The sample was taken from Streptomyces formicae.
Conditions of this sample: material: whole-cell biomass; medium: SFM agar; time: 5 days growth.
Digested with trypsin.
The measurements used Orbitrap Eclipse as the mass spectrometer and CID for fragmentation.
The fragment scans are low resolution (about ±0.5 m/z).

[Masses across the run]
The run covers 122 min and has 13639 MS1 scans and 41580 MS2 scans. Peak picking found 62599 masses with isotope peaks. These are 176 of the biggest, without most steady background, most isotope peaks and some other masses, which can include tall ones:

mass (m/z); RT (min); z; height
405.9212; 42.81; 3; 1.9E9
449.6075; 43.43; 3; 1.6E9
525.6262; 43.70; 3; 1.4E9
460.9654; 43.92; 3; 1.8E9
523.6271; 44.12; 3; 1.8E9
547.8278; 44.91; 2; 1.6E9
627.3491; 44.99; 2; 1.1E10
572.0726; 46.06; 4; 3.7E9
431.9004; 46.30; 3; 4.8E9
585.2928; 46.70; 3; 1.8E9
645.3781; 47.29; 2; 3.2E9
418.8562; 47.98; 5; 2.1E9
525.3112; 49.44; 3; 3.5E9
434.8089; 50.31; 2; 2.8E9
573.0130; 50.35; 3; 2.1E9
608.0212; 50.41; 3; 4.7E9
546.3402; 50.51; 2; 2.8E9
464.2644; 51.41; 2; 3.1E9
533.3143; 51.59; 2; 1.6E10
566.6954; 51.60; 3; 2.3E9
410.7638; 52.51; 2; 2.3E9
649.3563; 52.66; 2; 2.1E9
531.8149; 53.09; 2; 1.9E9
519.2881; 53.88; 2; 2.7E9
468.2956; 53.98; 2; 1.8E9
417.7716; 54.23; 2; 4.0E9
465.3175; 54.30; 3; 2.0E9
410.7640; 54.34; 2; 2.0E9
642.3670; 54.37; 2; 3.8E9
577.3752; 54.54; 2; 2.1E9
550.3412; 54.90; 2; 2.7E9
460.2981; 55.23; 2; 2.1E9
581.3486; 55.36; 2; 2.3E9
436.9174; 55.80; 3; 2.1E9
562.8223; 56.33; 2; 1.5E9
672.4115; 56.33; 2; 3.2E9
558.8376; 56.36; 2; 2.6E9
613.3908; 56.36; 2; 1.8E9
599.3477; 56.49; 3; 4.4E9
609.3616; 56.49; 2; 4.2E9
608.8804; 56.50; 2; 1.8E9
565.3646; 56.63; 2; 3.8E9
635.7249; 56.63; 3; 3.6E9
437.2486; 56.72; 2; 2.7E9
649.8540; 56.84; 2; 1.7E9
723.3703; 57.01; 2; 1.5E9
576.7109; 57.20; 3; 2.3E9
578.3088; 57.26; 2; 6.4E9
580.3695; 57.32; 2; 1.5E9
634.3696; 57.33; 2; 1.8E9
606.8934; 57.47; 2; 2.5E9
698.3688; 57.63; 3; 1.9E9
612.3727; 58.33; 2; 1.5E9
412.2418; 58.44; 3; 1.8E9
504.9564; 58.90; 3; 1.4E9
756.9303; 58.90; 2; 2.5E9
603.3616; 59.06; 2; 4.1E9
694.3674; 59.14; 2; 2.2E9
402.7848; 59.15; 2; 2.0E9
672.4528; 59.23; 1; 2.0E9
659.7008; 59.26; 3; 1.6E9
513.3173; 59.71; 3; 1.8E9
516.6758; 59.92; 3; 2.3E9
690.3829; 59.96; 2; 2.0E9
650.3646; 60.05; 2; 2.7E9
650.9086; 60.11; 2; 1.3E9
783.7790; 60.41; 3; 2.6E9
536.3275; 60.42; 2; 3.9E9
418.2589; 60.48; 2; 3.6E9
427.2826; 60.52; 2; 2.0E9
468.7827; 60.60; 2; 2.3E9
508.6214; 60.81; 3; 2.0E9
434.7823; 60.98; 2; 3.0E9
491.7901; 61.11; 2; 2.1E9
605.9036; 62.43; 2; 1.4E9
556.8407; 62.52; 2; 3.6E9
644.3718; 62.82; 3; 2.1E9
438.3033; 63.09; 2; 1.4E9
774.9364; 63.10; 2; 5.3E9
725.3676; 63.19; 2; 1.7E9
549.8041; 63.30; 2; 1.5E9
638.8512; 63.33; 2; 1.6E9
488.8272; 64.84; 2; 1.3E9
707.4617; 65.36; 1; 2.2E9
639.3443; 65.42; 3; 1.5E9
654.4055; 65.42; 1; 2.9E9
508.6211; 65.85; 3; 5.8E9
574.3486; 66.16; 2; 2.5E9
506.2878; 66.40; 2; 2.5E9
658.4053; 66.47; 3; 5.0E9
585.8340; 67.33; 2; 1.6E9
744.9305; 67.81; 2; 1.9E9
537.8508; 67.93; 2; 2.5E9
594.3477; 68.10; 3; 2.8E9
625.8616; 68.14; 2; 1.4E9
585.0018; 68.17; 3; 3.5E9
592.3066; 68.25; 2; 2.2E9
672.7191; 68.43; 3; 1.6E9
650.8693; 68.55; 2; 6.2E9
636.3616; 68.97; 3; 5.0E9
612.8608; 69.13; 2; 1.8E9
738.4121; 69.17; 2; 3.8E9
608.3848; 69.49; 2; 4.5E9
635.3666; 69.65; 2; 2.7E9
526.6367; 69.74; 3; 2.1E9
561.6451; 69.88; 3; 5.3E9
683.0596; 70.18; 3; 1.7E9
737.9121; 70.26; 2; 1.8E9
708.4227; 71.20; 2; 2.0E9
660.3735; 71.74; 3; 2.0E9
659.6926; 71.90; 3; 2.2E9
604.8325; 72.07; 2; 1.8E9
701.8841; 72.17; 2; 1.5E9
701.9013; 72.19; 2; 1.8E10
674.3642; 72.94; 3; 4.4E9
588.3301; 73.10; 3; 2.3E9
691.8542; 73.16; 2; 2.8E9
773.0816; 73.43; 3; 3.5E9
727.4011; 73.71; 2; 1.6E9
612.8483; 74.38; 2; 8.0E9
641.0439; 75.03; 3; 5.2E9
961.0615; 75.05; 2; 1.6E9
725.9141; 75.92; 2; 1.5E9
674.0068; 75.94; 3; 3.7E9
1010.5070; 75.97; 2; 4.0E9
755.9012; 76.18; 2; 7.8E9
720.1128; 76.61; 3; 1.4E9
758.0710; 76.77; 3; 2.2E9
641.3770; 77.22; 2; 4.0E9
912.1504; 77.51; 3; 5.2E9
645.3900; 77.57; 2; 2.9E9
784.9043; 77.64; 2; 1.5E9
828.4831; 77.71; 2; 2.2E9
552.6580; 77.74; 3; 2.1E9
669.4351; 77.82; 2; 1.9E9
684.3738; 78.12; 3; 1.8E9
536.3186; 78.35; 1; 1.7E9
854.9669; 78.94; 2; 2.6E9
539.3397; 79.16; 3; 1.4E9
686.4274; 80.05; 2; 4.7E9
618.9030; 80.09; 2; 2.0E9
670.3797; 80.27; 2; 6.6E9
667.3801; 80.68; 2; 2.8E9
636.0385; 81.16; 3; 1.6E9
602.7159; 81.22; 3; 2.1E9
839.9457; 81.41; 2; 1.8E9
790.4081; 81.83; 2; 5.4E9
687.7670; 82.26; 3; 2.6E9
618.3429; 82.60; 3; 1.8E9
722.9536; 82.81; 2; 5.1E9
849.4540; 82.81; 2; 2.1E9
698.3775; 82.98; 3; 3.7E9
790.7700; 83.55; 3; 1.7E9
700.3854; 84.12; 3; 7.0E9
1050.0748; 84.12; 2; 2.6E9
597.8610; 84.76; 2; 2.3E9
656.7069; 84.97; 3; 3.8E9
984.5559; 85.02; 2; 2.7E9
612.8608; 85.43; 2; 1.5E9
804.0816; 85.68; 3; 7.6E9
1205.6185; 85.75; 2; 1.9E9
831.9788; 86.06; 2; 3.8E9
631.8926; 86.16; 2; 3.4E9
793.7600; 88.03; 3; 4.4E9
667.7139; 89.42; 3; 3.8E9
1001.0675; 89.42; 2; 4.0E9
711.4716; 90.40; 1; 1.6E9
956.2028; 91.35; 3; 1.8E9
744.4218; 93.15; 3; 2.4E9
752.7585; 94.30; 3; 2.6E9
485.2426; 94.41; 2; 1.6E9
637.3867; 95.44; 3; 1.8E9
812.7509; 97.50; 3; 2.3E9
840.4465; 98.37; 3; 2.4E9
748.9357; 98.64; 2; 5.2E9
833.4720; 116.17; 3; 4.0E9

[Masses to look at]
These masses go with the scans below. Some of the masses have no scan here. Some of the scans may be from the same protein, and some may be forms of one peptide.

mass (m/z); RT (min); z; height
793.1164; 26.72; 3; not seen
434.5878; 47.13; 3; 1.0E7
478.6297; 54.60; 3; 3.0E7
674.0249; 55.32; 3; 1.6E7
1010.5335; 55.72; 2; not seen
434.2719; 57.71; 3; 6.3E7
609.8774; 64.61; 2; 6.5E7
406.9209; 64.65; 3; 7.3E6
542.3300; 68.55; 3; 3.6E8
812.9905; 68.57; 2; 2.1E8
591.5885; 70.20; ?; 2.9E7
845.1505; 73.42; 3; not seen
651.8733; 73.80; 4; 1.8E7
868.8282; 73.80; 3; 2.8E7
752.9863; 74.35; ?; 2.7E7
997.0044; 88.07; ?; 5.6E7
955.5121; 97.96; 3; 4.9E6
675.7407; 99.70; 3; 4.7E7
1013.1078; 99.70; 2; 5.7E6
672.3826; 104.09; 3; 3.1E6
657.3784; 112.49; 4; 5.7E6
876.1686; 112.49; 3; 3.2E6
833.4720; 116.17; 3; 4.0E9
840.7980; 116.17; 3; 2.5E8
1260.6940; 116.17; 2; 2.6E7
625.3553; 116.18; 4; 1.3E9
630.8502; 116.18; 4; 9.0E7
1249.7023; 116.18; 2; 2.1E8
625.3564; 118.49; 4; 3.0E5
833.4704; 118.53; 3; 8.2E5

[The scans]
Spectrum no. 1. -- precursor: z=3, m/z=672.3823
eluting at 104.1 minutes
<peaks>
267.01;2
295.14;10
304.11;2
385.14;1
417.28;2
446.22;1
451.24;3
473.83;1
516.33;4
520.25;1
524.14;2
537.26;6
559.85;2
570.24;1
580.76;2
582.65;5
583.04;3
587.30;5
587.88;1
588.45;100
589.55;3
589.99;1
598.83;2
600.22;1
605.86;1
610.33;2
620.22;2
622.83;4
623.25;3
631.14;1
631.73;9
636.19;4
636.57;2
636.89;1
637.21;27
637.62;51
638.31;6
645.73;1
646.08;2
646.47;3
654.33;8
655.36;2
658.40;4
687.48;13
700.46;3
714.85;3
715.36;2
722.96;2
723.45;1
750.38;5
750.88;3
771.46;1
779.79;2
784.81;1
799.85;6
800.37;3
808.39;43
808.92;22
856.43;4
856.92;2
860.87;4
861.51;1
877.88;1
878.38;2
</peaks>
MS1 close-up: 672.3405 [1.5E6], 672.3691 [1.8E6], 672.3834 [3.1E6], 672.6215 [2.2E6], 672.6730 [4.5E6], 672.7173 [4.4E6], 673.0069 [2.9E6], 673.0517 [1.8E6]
Best candidate: [TMTpro]-VLEPSDLDAALAVLER, probable, 90%
Identified fragments: {"y3": 417.28, "y4": 516.33, "b9(2+)": 622.83, "y12(2+)": 637.21, "b3": 646.47, "b10(2+)": 658.40, "y6": 700.46}

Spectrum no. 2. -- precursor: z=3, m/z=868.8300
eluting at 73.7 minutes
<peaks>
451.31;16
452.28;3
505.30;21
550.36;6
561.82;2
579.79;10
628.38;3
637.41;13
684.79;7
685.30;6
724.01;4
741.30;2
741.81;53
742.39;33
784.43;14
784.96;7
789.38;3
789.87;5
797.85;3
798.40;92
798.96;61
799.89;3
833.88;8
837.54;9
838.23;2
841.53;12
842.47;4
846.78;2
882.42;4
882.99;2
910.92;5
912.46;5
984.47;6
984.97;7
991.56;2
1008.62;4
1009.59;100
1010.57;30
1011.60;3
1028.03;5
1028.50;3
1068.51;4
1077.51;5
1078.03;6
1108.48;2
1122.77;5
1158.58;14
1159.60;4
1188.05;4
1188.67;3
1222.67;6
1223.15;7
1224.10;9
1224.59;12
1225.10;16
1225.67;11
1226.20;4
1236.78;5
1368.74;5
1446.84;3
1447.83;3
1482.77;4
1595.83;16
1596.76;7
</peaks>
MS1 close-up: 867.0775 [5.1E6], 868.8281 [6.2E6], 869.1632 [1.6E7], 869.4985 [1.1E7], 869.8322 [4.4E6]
Best candidate: [TMTpro]-ARNPQTGEPINIPAGFSVK[TMTpro], confident, 99%
Identified fragments: {"y1": 451.31, "y1 isotope": 452.28, "y7(2+)": 505.30, "y2": 550.36, "y8(2+)": 561.82, "b8(2+)": 579.79, "y3": 637.41, "b10(2+)": 684.79, "y11(2+)": 724.01, "b11(2+)": 741.81, "y4": 784.43, "b12(2+)": 798.40, "y5": 841.53, "y5 isotope": 842.47, "b14(2+)": 882.42, "b15(2+)": 910.92, "y6": 912.46, "b16(2+)": 984.47, "y7-H2O": 991.56, "y7": 1009.59, "y7 isotope": 1010.57, "b18(2+)": 1077.51, "y8": 1122.77, "b8": 1158.58, "b8 isotope": 1159.60, "y9": 1236.78, "b10": 1368.74, "y11": 1446.84, "y11 isotope": 1447.83, "b11": 1482.77, "b12": 1595.83, "b12 isotope": 1596.76}

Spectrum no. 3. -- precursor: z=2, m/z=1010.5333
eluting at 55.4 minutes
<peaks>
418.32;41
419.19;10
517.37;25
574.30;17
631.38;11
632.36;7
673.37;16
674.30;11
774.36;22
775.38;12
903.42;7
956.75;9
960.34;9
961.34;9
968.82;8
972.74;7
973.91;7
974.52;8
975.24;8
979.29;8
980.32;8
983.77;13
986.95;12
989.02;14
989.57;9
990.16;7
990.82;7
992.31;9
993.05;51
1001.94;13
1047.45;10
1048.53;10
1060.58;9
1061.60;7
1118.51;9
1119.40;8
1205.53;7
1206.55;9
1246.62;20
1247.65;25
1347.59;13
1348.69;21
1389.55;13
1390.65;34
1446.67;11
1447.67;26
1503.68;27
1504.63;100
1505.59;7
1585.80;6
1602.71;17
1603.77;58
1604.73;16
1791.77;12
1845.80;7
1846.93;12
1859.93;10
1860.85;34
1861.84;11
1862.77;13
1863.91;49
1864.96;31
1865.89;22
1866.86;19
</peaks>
Best candidate: [TMTpro]-LVGGPSSASGETPSASGVR, confident, 99%
Identified fragments: {"b1 or y4": 418.32, "b2": 517.37, "b3": 574.30, "b4": 631.38, "y7": 673.37, "y8": 774.36, "y8 isotope": 775.38, "y9": 903.42, "y10": 960.34, "y11": 1047.45, "b9": 1060.58, "b9 isotope": 1061.60, "y12": 1118.51, "y12 isotope": 1119.40, "y13": 1205.53, "b11": 1246.62, "b12": 1347.59, "y15": 1389.55, "y16": 1446.67, "y17": 1503.68, "y18": 1602.71, "b18": 1845.80}

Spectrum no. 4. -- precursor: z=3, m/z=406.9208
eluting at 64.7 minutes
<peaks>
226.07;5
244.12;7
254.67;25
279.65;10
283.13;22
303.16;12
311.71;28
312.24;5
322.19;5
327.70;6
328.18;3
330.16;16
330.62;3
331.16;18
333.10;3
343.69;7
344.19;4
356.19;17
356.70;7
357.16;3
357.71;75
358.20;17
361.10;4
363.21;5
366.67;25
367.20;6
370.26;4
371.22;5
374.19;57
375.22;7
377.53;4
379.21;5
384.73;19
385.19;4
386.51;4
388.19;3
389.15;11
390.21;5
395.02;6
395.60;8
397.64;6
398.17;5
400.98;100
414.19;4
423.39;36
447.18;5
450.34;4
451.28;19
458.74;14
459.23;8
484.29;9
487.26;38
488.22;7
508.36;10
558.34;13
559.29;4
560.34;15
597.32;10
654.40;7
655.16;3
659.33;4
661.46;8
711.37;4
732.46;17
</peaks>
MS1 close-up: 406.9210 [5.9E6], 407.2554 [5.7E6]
Best candidate: [TMTpro]-AALTALAQR, confident, 99%
Identified fragments: {"y4(2+)": 244.12, "y5(2+)": 279.65, "y2": 303.16, "y6(2+)": 330.16, "b4(2+)": 331.16, "y3-H2O": 356.19, "b5-H2O(2+)": 357.71, "b5(2+)": 366.67, "y3": 374.19, "y3 isotope": 375.22, "parent-H2O(3+)": 400.98, "b6(2+)": 423.39, "b2": 447.18, "b7(2+)": 458.74, "y4": 487.26, "y4 isotope": 488.22, "y5": 558.34, "y5 isotope": 559.29, "b3": 560.34, "y6": 659.33, "b4": 661.46, "b5": 732.46}

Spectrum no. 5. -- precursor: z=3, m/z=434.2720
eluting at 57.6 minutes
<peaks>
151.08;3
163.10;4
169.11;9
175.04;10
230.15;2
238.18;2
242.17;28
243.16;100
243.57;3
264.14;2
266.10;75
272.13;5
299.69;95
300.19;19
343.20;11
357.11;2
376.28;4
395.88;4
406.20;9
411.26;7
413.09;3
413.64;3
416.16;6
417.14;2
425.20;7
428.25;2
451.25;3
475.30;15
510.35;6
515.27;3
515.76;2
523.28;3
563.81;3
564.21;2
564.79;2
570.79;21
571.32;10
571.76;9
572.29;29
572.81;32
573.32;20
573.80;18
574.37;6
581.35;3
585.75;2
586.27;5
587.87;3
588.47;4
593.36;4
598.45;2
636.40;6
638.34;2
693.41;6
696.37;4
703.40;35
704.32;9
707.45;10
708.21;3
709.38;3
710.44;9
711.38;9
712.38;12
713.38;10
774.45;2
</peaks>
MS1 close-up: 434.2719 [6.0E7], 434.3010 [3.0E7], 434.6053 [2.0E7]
Best candidate: [TMTpro]-AVLDAVRPR, confident, 99%
Identified fragments: {"y1": 175.04, "y4(2+)": 264.14, "y2": 272.13, "y5(2+)": 299.69, "b4-H2O(2+)": 343.20, "b1": 376.28, "y3": 428.25, "b2": 475.30, "b7(2+)": 515.27, "b8(2+)": 563.81, "b3": 588.47, "y5": 598.45, "b4": 703.40, "b4 isotope": 704.32, "b5": 774.45}

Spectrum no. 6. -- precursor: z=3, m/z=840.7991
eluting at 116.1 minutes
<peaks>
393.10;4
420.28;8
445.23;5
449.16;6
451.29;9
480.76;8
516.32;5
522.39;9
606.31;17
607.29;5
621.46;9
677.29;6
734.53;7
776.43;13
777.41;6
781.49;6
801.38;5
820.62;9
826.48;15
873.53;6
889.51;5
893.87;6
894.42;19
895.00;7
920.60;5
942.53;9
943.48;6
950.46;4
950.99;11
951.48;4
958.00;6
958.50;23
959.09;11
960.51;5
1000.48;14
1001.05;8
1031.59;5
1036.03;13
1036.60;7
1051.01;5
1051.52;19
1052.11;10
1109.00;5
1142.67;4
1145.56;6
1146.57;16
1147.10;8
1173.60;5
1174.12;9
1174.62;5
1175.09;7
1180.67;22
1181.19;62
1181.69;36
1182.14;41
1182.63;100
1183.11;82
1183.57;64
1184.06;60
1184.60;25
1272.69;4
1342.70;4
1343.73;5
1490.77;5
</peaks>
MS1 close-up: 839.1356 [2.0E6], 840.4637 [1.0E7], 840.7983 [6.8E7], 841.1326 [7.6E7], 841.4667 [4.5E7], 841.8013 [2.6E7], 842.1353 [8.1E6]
Best candidate: [TMTpro]-DADAVLAAFAETVGEIVAK[TMTpro] with a sodium ion in place of a proton (+21.982 Da) (unlocalised), possible, 40%; else something else, possible, 60%
Identified fragments: {"b1": 420.28, "y1": 451.29, "y2": 522.39, "b3": 606.31, "b3 isotope": 607.29, "y3": 621.46, "b4": 677.29, "y4": 734.53, "b5": 776.43, "b5 isotope": 777.41, "b14-H2O(2+)": 820.62, "b6": 889.51, "b15(2+)": 894.42, "y6": 920.60, "b7-H2O": 942.53, "b7-H2O isotope": 943.48, "b16(2+)": 950.46, "y16(2+)": 958.50, "b7": 960.51, "b17(2+)": 1000.48, "b8": 1031.59, "b18(2+)": 1036.03, "y18(2+)": 1051.52, "y10": 1342.70}

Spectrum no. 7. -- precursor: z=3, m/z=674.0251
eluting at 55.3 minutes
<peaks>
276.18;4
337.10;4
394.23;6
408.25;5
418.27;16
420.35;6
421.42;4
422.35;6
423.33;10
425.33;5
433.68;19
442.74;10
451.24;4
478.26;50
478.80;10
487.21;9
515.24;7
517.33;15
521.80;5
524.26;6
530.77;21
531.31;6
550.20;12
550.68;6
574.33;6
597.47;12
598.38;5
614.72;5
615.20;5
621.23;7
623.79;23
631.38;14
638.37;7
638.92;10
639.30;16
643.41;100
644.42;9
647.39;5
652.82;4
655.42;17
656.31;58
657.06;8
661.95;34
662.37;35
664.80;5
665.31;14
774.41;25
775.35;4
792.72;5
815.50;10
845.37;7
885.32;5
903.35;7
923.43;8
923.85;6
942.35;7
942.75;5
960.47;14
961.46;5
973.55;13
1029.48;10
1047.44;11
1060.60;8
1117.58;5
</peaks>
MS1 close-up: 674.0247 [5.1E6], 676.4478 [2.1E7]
The same neutral mass as scan 3, in a different charge state and at about the same time. Shared peaks include scan 3's b2, b3, b4, b9, y8, y9, y10 and y11.
Best candidate: [TMTpro]-LVGGPSSASGETPSASGVR, confident, 99%
Identified fragments: {"y4 or b1": 418.27, "b2": 517.33, "b9-H2O(2+)": 521.80, "y11(2+)": 524.26, "b9(2+)": 530.77, "b3": 574.33, "b11(2+)": 623.79, "b4": 631.38, "y7-H2O": 655.42, "y7-NH3": 656.31, "b12-H2O(2+)": 665.31, "y8": 774.41, "y8 isotope": 775.35, "b6": 815.50, "y9": 903.35, "b18(2+)": 923.43, "y10": 960.47, "y10 isotope": 961.46, "b8": 973.55, "y11-H2O": 1029.48, "y11": 1047.44, "b9": 1060.60, "b10": 1117.58}

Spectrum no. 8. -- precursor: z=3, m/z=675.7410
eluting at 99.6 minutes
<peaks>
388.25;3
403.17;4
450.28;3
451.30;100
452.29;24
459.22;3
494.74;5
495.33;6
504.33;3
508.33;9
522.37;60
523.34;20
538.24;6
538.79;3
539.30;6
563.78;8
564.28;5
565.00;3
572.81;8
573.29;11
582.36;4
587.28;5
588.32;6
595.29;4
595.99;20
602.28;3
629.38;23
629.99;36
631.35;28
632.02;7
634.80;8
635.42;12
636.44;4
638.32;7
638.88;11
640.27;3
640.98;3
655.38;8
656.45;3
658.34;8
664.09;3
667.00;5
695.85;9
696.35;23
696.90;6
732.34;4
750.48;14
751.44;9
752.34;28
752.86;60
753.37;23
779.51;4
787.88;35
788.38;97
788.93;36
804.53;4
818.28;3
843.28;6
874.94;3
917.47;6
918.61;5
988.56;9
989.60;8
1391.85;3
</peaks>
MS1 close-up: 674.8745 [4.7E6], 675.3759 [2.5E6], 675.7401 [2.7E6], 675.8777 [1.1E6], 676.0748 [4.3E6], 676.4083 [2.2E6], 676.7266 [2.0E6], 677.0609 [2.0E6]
Best candidate: [TMTpro]-LGLSEIASSLDLAK[TMTpro], confident, 99%
Identified fragments: {"y1": 451.30, "y1 isotope": 452.29, "b7(2+)": 494.74, "y2-H2O": 504.33, "y2": 522.37, "y2 isotope": 523.34, "b8(2+)": 538.24, "b9-H2O(2+)": 572.81, "b3": 588.32, "b10-H2O(2+)": 629.38, "y3": 635.42, "y3 isotope": 636.44, "b10(2+)": 638.88, "b11(2+)": 696.35, "y4": 750.48, "y4 isotope": 751.44, "b12(2+)": 752.86, "b13(2+)": 788.38, "b6": 917.47, "b7": 988.56}

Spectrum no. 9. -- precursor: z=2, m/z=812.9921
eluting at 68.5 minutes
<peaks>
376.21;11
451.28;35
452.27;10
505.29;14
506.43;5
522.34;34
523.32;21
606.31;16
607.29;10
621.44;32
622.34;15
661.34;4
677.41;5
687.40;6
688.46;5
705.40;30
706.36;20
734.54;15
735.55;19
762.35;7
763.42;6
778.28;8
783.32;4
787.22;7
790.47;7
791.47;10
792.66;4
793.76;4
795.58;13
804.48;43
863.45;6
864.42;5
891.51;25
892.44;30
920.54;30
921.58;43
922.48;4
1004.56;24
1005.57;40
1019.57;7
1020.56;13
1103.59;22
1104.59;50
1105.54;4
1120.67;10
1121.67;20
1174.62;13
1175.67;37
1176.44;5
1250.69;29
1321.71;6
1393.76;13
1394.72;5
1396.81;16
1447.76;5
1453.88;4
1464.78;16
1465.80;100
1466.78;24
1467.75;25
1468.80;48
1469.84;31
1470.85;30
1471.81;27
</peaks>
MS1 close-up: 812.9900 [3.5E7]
Best candidate: [TMTpro]-AETVGEIVAK[TMTpro], confident, 99%
Identified fragments: {"b1": 376.21, "y1": 451.28, "y1 isotope": 452.27, "b2": 505.29, "b2 isotope": 506.43, "y2": 522.34, "b3": 606.31, "y3": 621.44, "y3 isotope": 622.34, "a4": 677.41, "b4-H2O": 687.40, "b4": 705.40, "y4": 734.54, "b5": 762.35, "b6": 891.51, "y6": 920.54, "b7": 1004.56, "y7": 1019.57, "b8": 1103.59, "y8": 1120.67, "b9": 1174.62}

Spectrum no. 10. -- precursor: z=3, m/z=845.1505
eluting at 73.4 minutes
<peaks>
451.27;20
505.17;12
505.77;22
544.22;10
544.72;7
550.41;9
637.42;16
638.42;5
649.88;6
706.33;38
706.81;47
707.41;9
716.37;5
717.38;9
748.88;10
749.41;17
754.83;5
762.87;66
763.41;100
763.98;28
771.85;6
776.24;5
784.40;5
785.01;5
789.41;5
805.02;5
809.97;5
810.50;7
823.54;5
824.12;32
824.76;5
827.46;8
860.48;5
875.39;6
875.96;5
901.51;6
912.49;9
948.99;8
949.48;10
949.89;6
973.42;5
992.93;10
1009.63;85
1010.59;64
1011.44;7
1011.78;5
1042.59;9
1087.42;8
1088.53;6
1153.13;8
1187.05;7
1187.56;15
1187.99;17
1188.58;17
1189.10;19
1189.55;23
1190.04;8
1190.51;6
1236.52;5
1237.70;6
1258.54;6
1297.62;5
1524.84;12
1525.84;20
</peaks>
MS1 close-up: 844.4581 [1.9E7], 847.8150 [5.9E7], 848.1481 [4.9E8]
Compared with scan 2, this peptide measures about 71.04 Da lighter. Recurring here: scan 2's y1, y2, y3, y4, y6, y7 and y7(2+). Moved by the same mass, divided by the ion's charge: that scan's b8 to 1087.42 (b7 here), b8(2+) to 544.22 (b7(2+) here), b10 to 1297.62 (b9 here), b12 to 1524.84 (b11 here), b15(2+) to 875.39 (b14(2+) here).
Best candidate: [TMTpro]-RNPQTGEPINIPAGFSVK[TMTpro], confident, 99%
Identified fragments: {"y1": 451.27, "y7(2+)": 505.77, "b7(2+)": 544.22, "y2": 550.41, "y3": 637.42, "y3 isotope": 638.42, "b10(2+)": 706.81, "b11(2+)": 763.41, "y4": 784.40, "y5-H2O": 823.54, "b14(2+)": 875.39, "b5": 901.51, "y6": 912.49, "b15(2+)": 949.48, "b16(2+)": 992.93, "y7": 1009.63, "y7 isotope": 1010.59, "b7": 1087.42, "b7 isotope": 1088.53, "b9": 1297.62, "b11": 1524.84}

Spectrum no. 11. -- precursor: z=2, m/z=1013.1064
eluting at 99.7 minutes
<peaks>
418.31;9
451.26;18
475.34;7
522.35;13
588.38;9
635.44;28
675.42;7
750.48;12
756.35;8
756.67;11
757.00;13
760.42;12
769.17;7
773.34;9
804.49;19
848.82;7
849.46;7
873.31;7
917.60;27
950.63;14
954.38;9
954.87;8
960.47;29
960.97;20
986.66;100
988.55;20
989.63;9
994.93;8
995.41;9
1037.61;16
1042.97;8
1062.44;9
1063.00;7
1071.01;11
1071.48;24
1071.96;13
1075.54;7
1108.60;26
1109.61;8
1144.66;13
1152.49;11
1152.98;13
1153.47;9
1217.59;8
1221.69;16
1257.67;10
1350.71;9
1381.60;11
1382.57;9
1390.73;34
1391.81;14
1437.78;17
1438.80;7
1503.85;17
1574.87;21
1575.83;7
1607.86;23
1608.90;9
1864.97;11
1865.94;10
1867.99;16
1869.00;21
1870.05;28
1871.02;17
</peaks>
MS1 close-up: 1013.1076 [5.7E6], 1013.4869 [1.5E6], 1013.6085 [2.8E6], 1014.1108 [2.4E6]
Same neutral mass as scan 8, in a different charge state and at about the same time. Shared peaks include that scan's b3, b6, b7, y1, y2, y3 and y4.
Best candidate: [TMTpro]-LGLSEIASSLDLAK[TMTpro], confident, 99%
Identified fragments: {"b1": 418.31, "y1": 451.26, "b2": 475.34, "y2": 522.35, "b3": 588.38, "y3": 635.44, "b4": 675.42, "y4": 750.48, "b5": 804.49, "b6": 917.60, "y6": 950.63, "b7": 988.55, "b7 isotope": 989.63, "y7": 1037.61, "b8": 1075.54, "y8": 1108.60, "y8 isotope": 1109.61, "b9-H2O": 1144.66, "y9": 1221.69, "b10-H2O": 1257.67, "y10": 1350.71, "b11": 1390.73, "b11 isotope": 1391.81, "y11": 1437.78, "y11 isotope": 1438.80, "b12": 1503.85, "b13": 1574.87, "b13 isotope": 1575.83, "y13": 1607.86, "y13 isotope": 1608.90}

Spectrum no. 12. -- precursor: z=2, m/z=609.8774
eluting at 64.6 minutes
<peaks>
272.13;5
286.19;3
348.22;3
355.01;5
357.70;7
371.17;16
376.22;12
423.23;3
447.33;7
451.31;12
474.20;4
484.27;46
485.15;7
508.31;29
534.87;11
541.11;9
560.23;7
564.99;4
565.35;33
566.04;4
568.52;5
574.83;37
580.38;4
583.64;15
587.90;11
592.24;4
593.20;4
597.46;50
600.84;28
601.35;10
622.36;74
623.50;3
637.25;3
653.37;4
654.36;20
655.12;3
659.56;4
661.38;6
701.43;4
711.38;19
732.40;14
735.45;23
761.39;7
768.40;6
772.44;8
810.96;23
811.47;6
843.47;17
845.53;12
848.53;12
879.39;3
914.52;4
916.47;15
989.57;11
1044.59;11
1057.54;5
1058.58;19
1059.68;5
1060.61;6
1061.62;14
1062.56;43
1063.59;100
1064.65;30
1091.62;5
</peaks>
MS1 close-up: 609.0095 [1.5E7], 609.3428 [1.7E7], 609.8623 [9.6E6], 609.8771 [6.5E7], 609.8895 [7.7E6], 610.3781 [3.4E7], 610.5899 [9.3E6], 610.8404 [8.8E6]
Same neutral mass as scan 4, in a different charge state and at about the same time. Shared peaks include that scan's b2, b3, b4 and b5.
Best candidate: [TMTpro]-AALTALAQR, probable, 90%
Identified fragments: {"y2-NH3": 286.19, "a1": 348.22, "b1": 376.22, "b2": 447.33, "b3": 560.23, "parent-H2O(2+)": 600.84, "b4": 661.38, "b5": 732.40, "y7": 772.44, "y8": 843.47, "b6": 845.53, "b7": 916.47, "b8": 1044.59}

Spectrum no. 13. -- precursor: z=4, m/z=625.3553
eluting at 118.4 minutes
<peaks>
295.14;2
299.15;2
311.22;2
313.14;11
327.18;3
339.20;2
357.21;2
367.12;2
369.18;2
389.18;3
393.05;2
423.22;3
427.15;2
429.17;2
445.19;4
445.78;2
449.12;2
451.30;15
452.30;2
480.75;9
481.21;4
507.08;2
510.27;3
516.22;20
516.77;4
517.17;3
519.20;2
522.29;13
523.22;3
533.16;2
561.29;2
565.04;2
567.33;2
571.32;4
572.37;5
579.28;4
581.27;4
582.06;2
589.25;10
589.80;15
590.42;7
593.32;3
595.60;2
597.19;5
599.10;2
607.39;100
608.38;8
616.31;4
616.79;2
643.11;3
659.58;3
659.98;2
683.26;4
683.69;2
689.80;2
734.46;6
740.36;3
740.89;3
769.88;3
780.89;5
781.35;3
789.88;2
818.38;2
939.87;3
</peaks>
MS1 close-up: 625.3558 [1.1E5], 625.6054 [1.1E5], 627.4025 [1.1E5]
Best candidate: [TMTpro]-DADAVLAAFAETVGEIVAK[TMTpro], probable, 90%
Identified fragments: {"y1": 451.30, "y1 isotope": 452.30, "b7(2+)": 480.75, "b8(2+)": 516.22, "y2": 522.29, "y2 isotope": 523.22, "b9(2+)": 589.80, "y12(2+)": 769.88}

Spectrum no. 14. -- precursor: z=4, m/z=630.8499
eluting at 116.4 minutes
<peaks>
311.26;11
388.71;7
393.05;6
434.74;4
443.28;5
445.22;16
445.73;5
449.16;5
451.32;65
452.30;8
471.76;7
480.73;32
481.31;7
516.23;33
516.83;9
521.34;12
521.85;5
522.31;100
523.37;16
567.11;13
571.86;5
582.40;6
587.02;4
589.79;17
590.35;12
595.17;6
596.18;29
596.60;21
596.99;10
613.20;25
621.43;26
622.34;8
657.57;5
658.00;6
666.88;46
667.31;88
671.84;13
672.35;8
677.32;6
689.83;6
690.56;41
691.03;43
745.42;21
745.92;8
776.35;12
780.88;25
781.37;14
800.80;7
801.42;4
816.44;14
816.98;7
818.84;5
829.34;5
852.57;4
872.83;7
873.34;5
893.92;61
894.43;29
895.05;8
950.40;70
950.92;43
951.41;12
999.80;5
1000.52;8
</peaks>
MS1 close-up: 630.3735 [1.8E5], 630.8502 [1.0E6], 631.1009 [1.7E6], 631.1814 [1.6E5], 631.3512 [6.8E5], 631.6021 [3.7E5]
Relative to scan 13, this peptide measures about 21.98 Da heavier. The peaks in common include that scan's b9(2+), y1 and y2.
Best candidate: [TMTpro]-DADAVLAAFAETVGEIVAK[TMTpro] plus a sodium ion in place of a proton (+21.982 Da), site not determined, probable, 90%
Identified fragments: {"y3(2+)": 311.26, "y5(2+)": 443.28, "y1": 451.32, "y1 isotope": 452.30, "y7(2+)": 521.34, "y2": 522.31, "y2 isotope": 523.37, "y8(2+)": 571.86, "b9(2+)": 589.79, "y3": 621.43, "y3 isotope": 622.34, "y10(2+)": 671.84, "b4": 677.32, "b11(2+)": 689.83, "y11(2+)": 745.42, "b5": 776.35, "y12(2+) or b13-H2O(2+)": 780.88, "y13(2+)": 816.44, "b15(2+)": 893.92, "b16(2+)": 950.40}

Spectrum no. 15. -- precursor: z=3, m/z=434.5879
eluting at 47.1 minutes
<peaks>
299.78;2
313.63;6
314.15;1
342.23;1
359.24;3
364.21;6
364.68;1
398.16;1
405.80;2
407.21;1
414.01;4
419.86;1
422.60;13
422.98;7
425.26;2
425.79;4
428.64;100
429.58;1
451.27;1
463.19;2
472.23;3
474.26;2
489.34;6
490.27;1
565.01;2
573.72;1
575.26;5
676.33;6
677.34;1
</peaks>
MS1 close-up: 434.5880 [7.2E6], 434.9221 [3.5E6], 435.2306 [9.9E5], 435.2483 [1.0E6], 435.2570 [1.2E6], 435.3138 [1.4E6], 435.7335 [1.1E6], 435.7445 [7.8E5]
Best candidate: [TMTpro]-LAHTTDLAR, confident, 99%
Identified fragments: {"b3(2+)": 313.63, "y3": 359.24, "b4(2+)": 364.21, "parent-H2O(3+)": 428.64, "b6(2+)": 472.23, "b2": 489.34, "b2 isotope": 490.27, "y5": 575.26, "y6": 676.33, "y6 isotope": 677.34}

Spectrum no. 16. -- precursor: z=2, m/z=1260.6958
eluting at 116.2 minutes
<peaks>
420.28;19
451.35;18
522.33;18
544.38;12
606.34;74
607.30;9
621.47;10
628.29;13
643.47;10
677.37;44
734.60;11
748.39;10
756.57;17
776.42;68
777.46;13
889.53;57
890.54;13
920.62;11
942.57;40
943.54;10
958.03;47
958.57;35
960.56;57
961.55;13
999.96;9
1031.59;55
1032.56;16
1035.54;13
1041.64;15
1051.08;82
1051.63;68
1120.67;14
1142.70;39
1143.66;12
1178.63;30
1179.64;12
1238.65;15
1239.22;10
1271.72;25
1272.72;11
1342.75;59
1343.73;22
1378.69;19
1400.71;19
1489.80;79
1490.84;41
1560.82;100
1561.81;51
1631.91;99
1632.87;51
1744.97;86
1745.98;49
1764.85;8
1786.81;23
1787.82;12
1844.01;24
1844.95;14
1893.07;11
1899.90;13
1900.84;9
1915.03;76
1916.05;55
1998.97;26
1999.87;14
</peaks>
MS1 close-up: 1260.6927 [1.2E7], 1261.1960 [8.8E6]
The same neutral mass as scan 14, in a different charge state and at about the same time. The peaks in common include scan 14's b4, b5, y1, y2 and y3.
Best candidate: [TMTpro]-DADAVLAAFAETVGEIVAK[TMTpro] plus a sodium ion in place of a proton (+21.982 Da), site not determined, probable, 90%
Identified fragments: {"b1": 420.28, "y1": 451.35, "y2": 522.33, "b3": 606.34, "b3 isotope": 607.30, "y3": 621.47, "b4": 677.37, "y4": 734.60, "a5": 748.39, "b5": 776.42, "b5 isotope": 777.46, "b6": 889.53, "b6 isotope": 890.54, "y6": 942.57, "y6 isotope": 943.54, "y16(2+)": 958.03, "b7": 960.56, "b7 isotope": 961.55, "b8": 1031.59, "b8 isotope": 1032.56, "y7": 1041.64, "y18(2+)": 1051.08, "y8": 1142.70, "y8 isotope": 1143.66, "b9": 1178.63, "b9 isotope": 1179.64, "y9": 1271.72, "y9 isotope": 1272.72, "y10": 1342.75, "y10 isotope": 1343.73, "b11": 1378.69, "y11": 1489.80, "y11 isotope": 1490.84, "y12": 1560.82, "y12 isotope": 1561.81, "y13": 1631.91, "y13 isotope": 1632.87, "y14": 1744.97, "y14 isotope": 1745.98, "b15": 1786.81, "b15 isotope": 1787.82, "y15": 1844.01, "y15 isotope": 1844.95, "b16": 1899.90, "b16 isotope": 1900.84, "y16": 1915.03, "y16 isotope": 1916.05, "b17": 1998.97, "b17 isotope": 1999.87}

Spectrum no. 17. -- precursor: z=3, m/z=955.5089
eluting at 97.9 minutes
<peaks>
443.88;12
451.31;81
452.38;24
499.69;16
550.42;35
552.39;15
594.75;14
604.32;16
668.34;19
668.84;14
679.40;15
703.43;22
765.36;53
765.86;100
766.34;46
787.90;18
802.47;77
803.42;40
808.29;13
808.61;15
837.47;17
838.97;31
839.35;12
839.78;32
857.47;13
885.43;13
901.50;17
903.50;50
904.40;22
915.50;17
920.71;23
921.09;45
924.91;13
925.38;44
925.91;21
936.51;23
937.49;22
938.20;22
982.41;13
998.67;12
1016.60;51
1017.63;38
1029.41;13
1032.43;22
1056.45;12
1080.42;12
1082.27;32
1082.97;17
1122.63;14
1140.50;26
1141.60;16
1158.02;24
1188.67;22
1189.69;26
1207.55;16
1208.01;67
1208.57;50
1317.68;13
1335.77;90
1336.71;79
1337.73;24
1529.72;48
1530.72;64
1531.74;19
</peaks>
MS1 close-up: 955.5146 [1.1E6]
Best candidate: [TMTpro]-GLEVVTLN[Deamidated]GFPYEGFGAEEVK[TMTpro], probable, 95%
Identified fragments: {"y1": 451.31, "y1 isotope": 452.38, "y2": 550.42, "b3": 604.32, "b10(2+)": 668.34, "y3": 679.40, "b4": 703.43, "y11(2+)": 765.86, "b5": 802.47, "b5 isotope": 803.42, "y12(2+)": 838.97, "b6-H2O": 885.43, "b6": 903.50, "b6 isotope": 904.40, "y14(2+)": 925.38, "y6": 936.51, "b7-H2O": 998.67, "b7": 1016.60, "b7 isotope": 1017.63, "y16(2+)": 1032.43, "y8": 1140.50, "y8 isotope": 1141.60, "b19(2+)": 1158.02, "b9": 1188.67, "b20(2+)": 1208.01, "b10-H2O": 1317.68, "b10": 1335.77, "b10 isotope": 1336.71, "y11": 1529.72}

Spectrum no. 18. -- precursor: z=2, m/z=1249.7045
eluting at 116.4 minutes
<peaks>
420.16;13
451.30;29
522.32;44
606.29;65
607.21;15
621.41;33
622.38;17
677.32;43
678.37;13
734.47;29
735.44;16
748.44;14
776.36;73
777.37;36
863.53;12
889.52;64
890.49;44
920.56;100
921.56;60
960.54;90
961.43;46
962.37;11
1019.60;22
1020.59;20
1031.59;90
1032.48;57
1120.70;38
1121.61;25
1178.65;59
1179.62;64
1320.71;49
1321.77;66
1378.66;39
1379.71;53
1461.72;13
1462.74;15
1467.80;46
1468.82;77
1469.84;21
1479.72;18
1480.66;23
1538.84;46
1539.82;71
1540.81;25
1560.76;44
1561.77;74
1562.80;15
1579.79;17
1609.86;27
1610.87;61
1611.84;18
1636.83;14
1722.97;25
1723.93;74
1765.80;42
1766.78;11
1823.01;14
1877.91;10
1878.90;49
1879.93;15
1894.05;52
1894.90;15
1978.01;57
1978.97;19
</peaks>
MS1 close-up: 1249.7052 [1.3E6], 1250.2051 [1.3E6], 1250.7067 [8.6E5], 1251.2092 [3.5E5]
Relative to scan 14, this peptide measures about 21.98 Da lighter. Recurring here: scan 14's b4, b5, y1, y2 and y3.
Best candidate: [TMTpro]-DADAVLAAFAETVGEIVAK[TMTpro], confident, 99%
Identified fragments: {"b1": 420.16, "y1": 451.30, "y2": 522.32, "b3": 606.29, "b3 isotope": 607.21, "y3": 621.41, "y3 isotope": 622.38, "b4": 677.32, "b4 isotope": 678.37, "y4": 734.47, "y4 isotope": 735.44, "a5": 748.44, "b5": 776.36, "b5 isotope": 777.37, "y5": 863.53, "b6": 889.52, "b6 isotope": 890.49, "y6": 920.56, "y6 isotope": 921.56, "b7": 960.54, "b7 isotope": 961.43, "y7": 1019.60, "b8": 1031.59, "b8 isotope": 1032.48, "y8": 1120.70, "y8 isotope": 1121.61, "b9": 1178.65, "y10": 1320.71, "b11": 1378.66, "b12-H2O": 1461.72, "b12-NH3": 1462.74, "y11": 1467.80, "b12": 1479.72, "y12": 1538.84, "y13": 1609.86, "y14": 1722.97, "b16": 1877.91}

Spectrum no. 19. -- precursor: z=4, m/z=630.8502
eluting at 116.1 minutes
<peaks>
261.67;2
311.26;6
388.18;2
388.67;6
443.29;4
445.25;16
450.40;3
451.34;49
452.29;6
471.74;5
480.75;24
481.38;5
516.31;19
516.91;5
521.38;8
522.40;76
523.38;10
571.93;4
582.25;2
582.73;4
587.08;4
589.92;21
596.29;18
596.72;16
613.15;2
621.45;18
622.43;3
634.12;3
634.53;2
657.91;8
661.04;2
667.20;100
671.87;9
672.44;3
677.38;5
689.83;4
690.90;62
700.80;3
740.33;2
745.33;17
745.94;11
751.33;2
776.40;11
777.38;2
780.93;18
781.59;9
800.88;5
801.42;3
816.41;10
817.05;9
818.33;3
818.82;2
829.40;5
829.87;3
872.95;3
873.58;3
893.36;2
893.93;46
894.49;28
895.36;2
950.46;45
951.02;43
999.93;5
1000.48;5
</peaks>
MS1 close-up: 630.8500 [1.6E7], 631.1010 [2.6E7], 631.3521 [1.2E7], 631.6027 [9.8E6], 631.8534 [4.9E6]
Same precursor as scan 14 and at about the same time. Shared peaks include that scan's b15(2+), b16(2+), y1, y2, y3, y10(2+), y11(2+) and y13(2+).
Best candidate: [TMTpro]-DADAVLAAFAETVGEIVAK[TMTpro] with a sodium ion in place of a proton (+21.982 Da) (unlocalised), probable, 90%
Identified fragments: {"b6(2+)": 445.25, "y1": 451.34, "y1 isotope": 452.29, "b7(2+)": 480.75, "b8(2+)": 516.31, "y2": 522.40, "y2 isotope": 523.38, "b9(2+)": 589.92, "y3": 621.45, "y3 isotope": 622.43, "y10(2+)": 671.87, "b4": 677.38, "b11(2+)": 689.83, "y11(2+)": 745.33, "b5": 776.40, "b5 isotope": 777.38, "y12(2+) or b13-H2O(2+)": 780.93, "y13(2+)": 816.41, "y14(2+)": 872.95, "b15(2+)": 893.93, "b16(2+)": 950.46}

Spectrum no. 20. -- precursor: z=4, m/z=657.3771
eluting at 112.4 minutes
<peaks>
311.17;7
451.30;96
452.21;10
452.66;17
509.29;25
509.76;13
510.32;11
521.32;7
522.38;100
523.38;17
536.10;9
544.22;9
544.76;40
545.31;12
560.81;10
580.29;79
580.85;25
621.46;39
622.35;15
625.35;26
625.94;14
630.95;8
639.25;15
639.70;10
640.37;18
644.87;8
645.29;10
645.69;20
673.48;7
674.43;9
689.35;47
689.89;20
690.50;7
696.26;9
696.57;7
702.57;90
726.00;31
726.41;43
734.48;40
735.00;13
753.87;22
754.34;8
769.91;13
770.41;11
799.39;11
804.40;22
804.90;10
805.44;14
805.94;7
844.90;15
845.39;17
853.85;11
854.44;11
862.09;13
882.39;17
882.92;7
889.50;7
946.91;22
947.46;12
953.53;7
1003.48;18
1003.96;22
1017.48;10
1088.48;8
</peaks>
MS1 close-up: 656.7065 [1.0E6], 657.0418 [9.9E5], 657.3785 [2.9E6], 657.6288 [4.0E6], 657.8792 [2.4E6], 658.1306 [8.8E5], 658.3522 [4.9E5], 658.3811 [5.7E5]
Compared with scan 18, the neutral mass is about 128.08 Da heavier. Shared peaks include that scan's y1, y2 and y3.
Best candidate: K[TMTpro]DADAVLAAFAETVGEIVAK[TMTpro], probable, 85%; else [TMTpro]-KDADAVLAAFAETVGEIVAK[TMTpro], unlikely, 10%
The peaks do not settle the modification site.
Identified fragments, assuming the first: {"y3(2+)": 311.17, "y1": 451.30, "y1 isotope": 452.21, "b7(2+)": 509.29, "y2": 522.38, "y2 isotope": 523.38, "b8(2+)": 544.76, "b9(2+)": 580.29, "y3": 621.46, "y3 isotope": 622.35, "y9(2+)": 625.35, "b10-H2O(2+)": 644.87, "b11(2+)": 689.35, "b12(2+)": 753.87, "y12(2+)": 769.91, "b13(2+)": 804.40, "y14(2+)": 862.09, "b15(2+)": 882.92, "b16(2+) or y16(2+)": 946.91, "b17(2+)": 1003.48}

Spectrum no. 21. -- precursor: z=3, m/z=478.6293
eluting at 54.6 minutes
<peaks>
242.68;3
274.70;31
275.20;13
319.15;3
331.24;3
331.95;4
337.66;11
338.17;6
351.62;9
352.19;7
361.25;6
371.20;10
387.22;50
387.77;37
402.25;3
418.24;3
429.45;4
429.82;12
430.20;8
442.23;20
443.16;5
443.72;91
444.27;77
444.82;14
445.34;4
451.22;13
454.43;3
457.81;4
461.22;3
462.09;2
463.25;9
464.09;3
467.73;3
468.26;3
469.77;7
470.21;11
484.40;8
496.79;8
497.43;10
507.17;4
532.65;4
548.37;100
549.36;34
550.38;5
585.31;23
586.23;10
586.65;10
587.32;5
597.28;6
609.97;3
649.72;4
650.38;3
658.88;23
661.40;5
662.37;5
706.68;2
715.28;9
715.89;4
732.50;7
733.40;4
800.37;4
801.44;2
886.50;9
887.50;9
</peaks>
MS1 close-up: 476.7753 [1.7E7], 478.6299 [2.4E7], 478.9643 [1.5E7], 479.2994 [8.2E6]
Best candidate: [TMTpro]-HPYALPK[TMTpro], confident, 99%
Identified fragments: {"y2(2+)": 274.70, "b3(2+)": 351.62, "b4(2+)": 387.22, "b1": 442.23, "b1 isotope": 443.16, "b5(2+)": 443.72, "y1": 451.22, "y6(2+)": 496.79, "y2": 548.37, "y2 isotope": 549.36, "y3": 661.40, "y4": 732.50, "y4 isotope": 733.40, "b5": 886.50}

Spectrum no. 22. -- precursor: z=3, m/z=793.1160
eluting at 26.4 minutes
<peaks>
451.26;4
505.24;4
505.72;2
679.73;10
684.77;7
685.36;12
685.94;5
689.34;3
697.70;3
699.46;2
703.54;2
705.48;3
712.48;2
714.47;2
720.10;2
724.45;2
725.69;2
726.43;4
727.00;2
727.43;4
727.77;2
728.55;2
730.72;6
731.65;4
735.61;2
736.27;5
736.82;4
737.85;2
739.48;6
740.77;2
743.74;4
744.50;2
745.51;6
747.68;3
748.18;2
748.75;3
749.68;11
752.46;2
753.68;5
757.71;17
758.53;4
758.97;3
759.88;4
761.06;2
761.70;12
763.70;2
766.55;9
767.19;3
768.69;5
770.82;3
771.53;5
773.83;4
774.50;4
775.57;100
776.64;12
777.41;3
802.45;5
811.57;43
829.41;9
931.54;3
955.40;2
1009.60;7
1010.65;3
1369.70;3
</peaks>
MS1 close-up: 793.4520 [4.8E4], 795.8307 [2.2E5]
Against scan 10, the neutral mass is about 156.10 Da lighter. Recurring here: that scan's y1 and y7. Shifted by that mass, divided by the ion's charge: scan 10's b5 to 745.51 (b4 here), b11(2+) to 685.36 (b10(2+) here).
Best candidate: [TMTpro]-NPQTGEPINIPAGFSVK[TMTpro], probable, 90%
Identified fragments: {"y1": 451.26, "b10(2+)": 685.36, "b4-H2O": 727.43, "b4": 745.51, "y4-H2O": 766.55, "b5": 802.45, "y7": 1009.60, "y7 isotope": 1010.65}

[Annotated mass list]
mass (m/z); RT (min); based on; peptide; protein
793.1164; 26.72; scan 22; [TMTpro]-NPQTGEPINIPAGFSVK[TMTpro]; DNA-binding protein HU 1 (A0A291Q9G9)
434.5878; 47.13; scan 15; [TMTpro]-LAHTTDLAR; Xylose isomerase-like TIM barrel domain-containing protein (A0A291QKC0)
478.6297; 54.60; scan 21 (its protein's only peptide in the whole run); [TMTpro]-HPYALPK[TMTpro]; Membrane protein (A0A291Q6C9) (rests on one peptide)
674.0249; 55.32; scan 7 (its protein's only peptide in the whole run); [TMTpro]-LVGGPSSASGETPSASGVR; DNA 3'-5' helicase (A0A291QHP7) (rests on one peptide)
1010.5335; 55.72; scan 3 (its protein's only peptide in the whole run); [TMTpro]-LVGGPSSASGETPSASGVR; DNA 3'-5' helicase (A0A291QHP7) (rests on one peptide)
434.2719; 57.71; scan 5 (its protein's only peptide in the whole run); [TMTpro]-AVLDAVRPR; Glycerophosphoryl diester phosphodiesterase (A0A291QH44) (rests on one peptide)
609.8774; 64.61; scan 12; [TMTpro]-AALTALAQR; Xylose isomerase-like TIM barrel domain-containing protein (A0A291QKC0)
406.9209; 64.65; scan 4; [TMTpro]-AALTALAQR; Xylose isomerase-like TIM barrel domain-containing protein (A0A291QKC0)
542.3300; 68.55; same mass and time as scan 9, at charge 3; [TMTpro]-AETVGEIVAK[TMTpro]; DNA-binding protein HU 1 (A0A291Q9G9)
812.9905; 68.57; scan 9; [TMTpro]-AETVGEIVAK[TMTpro]; DNA-binding protein HU 1 (A0A291Q9G9)
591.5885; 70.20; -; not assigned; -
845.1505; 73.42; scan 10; [TMTpro]-RNPQTGEPINIPAGFSVK[TMTpro]; DNA-binding protein HU 1 (A0A291Q9G9)
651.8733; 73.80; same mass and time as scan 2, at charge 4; [TMTpro]-ARNPQTGEPINIPAGFSVK[TMTpro]; DNA-binding protein HU 1 (A0A291Q9G9)
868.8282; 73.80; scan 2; [TMTpro]-ARNPQTGEPINIPAGFSVK[TMTpro]; DNA-binding protein HU 1 (A0A291Q9G9)
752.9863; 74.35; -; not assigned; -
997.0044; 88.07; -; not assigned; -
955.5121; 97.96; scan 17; [TMTpro]-GLEVVTLN[Deamidated]GFPYEGFGAEEVK[TMTpro]; Xylose isomerase-like TIM barrel domain-containing protein (A0A291QKC0)
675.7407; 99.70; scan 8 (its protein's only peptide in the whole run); [TMTpro]-LGLSEIASSLDLAK[TMTpro]; Glycerol operon regulatory protein (A0A291Q447) (rests on one peptide)
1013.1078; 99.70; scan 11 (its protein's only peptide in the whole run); [TMTpro]-LGLSEIASSLDLAK[TMTpro]; Glycerol operon regulatory protein (A0A291Q447) (rests on one peptide)
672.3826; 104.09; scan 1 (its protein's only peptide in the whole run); [TMTpro]-VLEPSDLDAALAVLER; GCN5-related N-acetyltransferase (A0A291QGD2) (rests on one peptide)
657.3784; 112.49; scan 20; K[TMTpro]DADAVLAAFAETVGEIVAK[TMTpro] (site uncertain); DNA-binding protein HU 1 (A0A291Q9G9)
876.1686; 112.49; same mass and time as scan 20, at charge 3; K[TMTpro]DADAVLAAFAETVGEIVAK[TMTpro] (site uncertain); DNA-binding protein HU 1 (A0A291Q9G9)
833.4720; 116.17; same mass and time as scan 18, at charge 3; [TMTpro]-DADAVLAAFAETVGEIVAK[TMTpro]; DNA-binding protein HU 1 (A0A291Q9G9)
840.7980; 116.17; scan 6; [TMTpro]-DADAVLAAFAETVGEIVAK[TMTpro] with a sodium ion in place of a proton (+21.982 Da) (unlocalised) (only a guess); DNA-binding protein HU 1 (A0A291Q9G9), if the peptide is right
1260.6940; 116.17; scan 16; [TMTpro]-DADAVLAAFAETVGEIVAK[TMTpro], carrying a sodium ion in place of a proton (+21.982 Da) at an undetermined site; DNA-binding protein HU 1 (A0A291Q9G9)
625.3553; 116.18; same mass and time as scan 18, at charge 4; [TMTpro]-DADAVLAAFAETVGEIVAK[TMTpro]; DNA-binding protein HU 1 (A0A291Q9G9)
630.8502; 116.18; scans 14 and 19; [TMTpro]-DADAVLAAFAETVGEIVAK[TMTpro] + a sodium ion in place of a proton (+21.982 Da) (site open); DNA-binding protein HU 1 (A0A291Q9G9)
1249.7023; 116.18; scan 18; [TMTpro]-DADAVLAAFAETVGEIVAK[TMTpro]; DNA-binding protein HU 1 (A0A291Q9G9)
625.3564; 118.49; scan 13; [TMTpro]-DADAVLAAFAETVGEIVAK[TMTpro]; DNA-binding protein HU 1 (A0A291Q9G9)
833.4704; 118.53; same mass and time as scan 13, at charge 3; [TMTpro]-DADAVLAAFAETVGEIVAK[TMTpro]; DNA-binding protein HU 1 (A0A291Q9G9)

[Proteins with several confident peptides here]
- Scans 2, 9, 10, 13, 14, 16, 18, 19, 20 and 22: 6 peptides of DNA-binding protein HU 1 (KY5_3107c, A0A291Q9G9). These scans cover residues 19-38 and 61-79 of its 93 residues. Scan 6 may belong here too.
- Scans 4, 12, 15 and 17: 3 peptides of Xylose isomerase-like TIM barrel domain-containing protein (KY5_6938, A0A291QKC0). These scans cover residues 80-100, 114-122 and 158-166 of its 389 residues.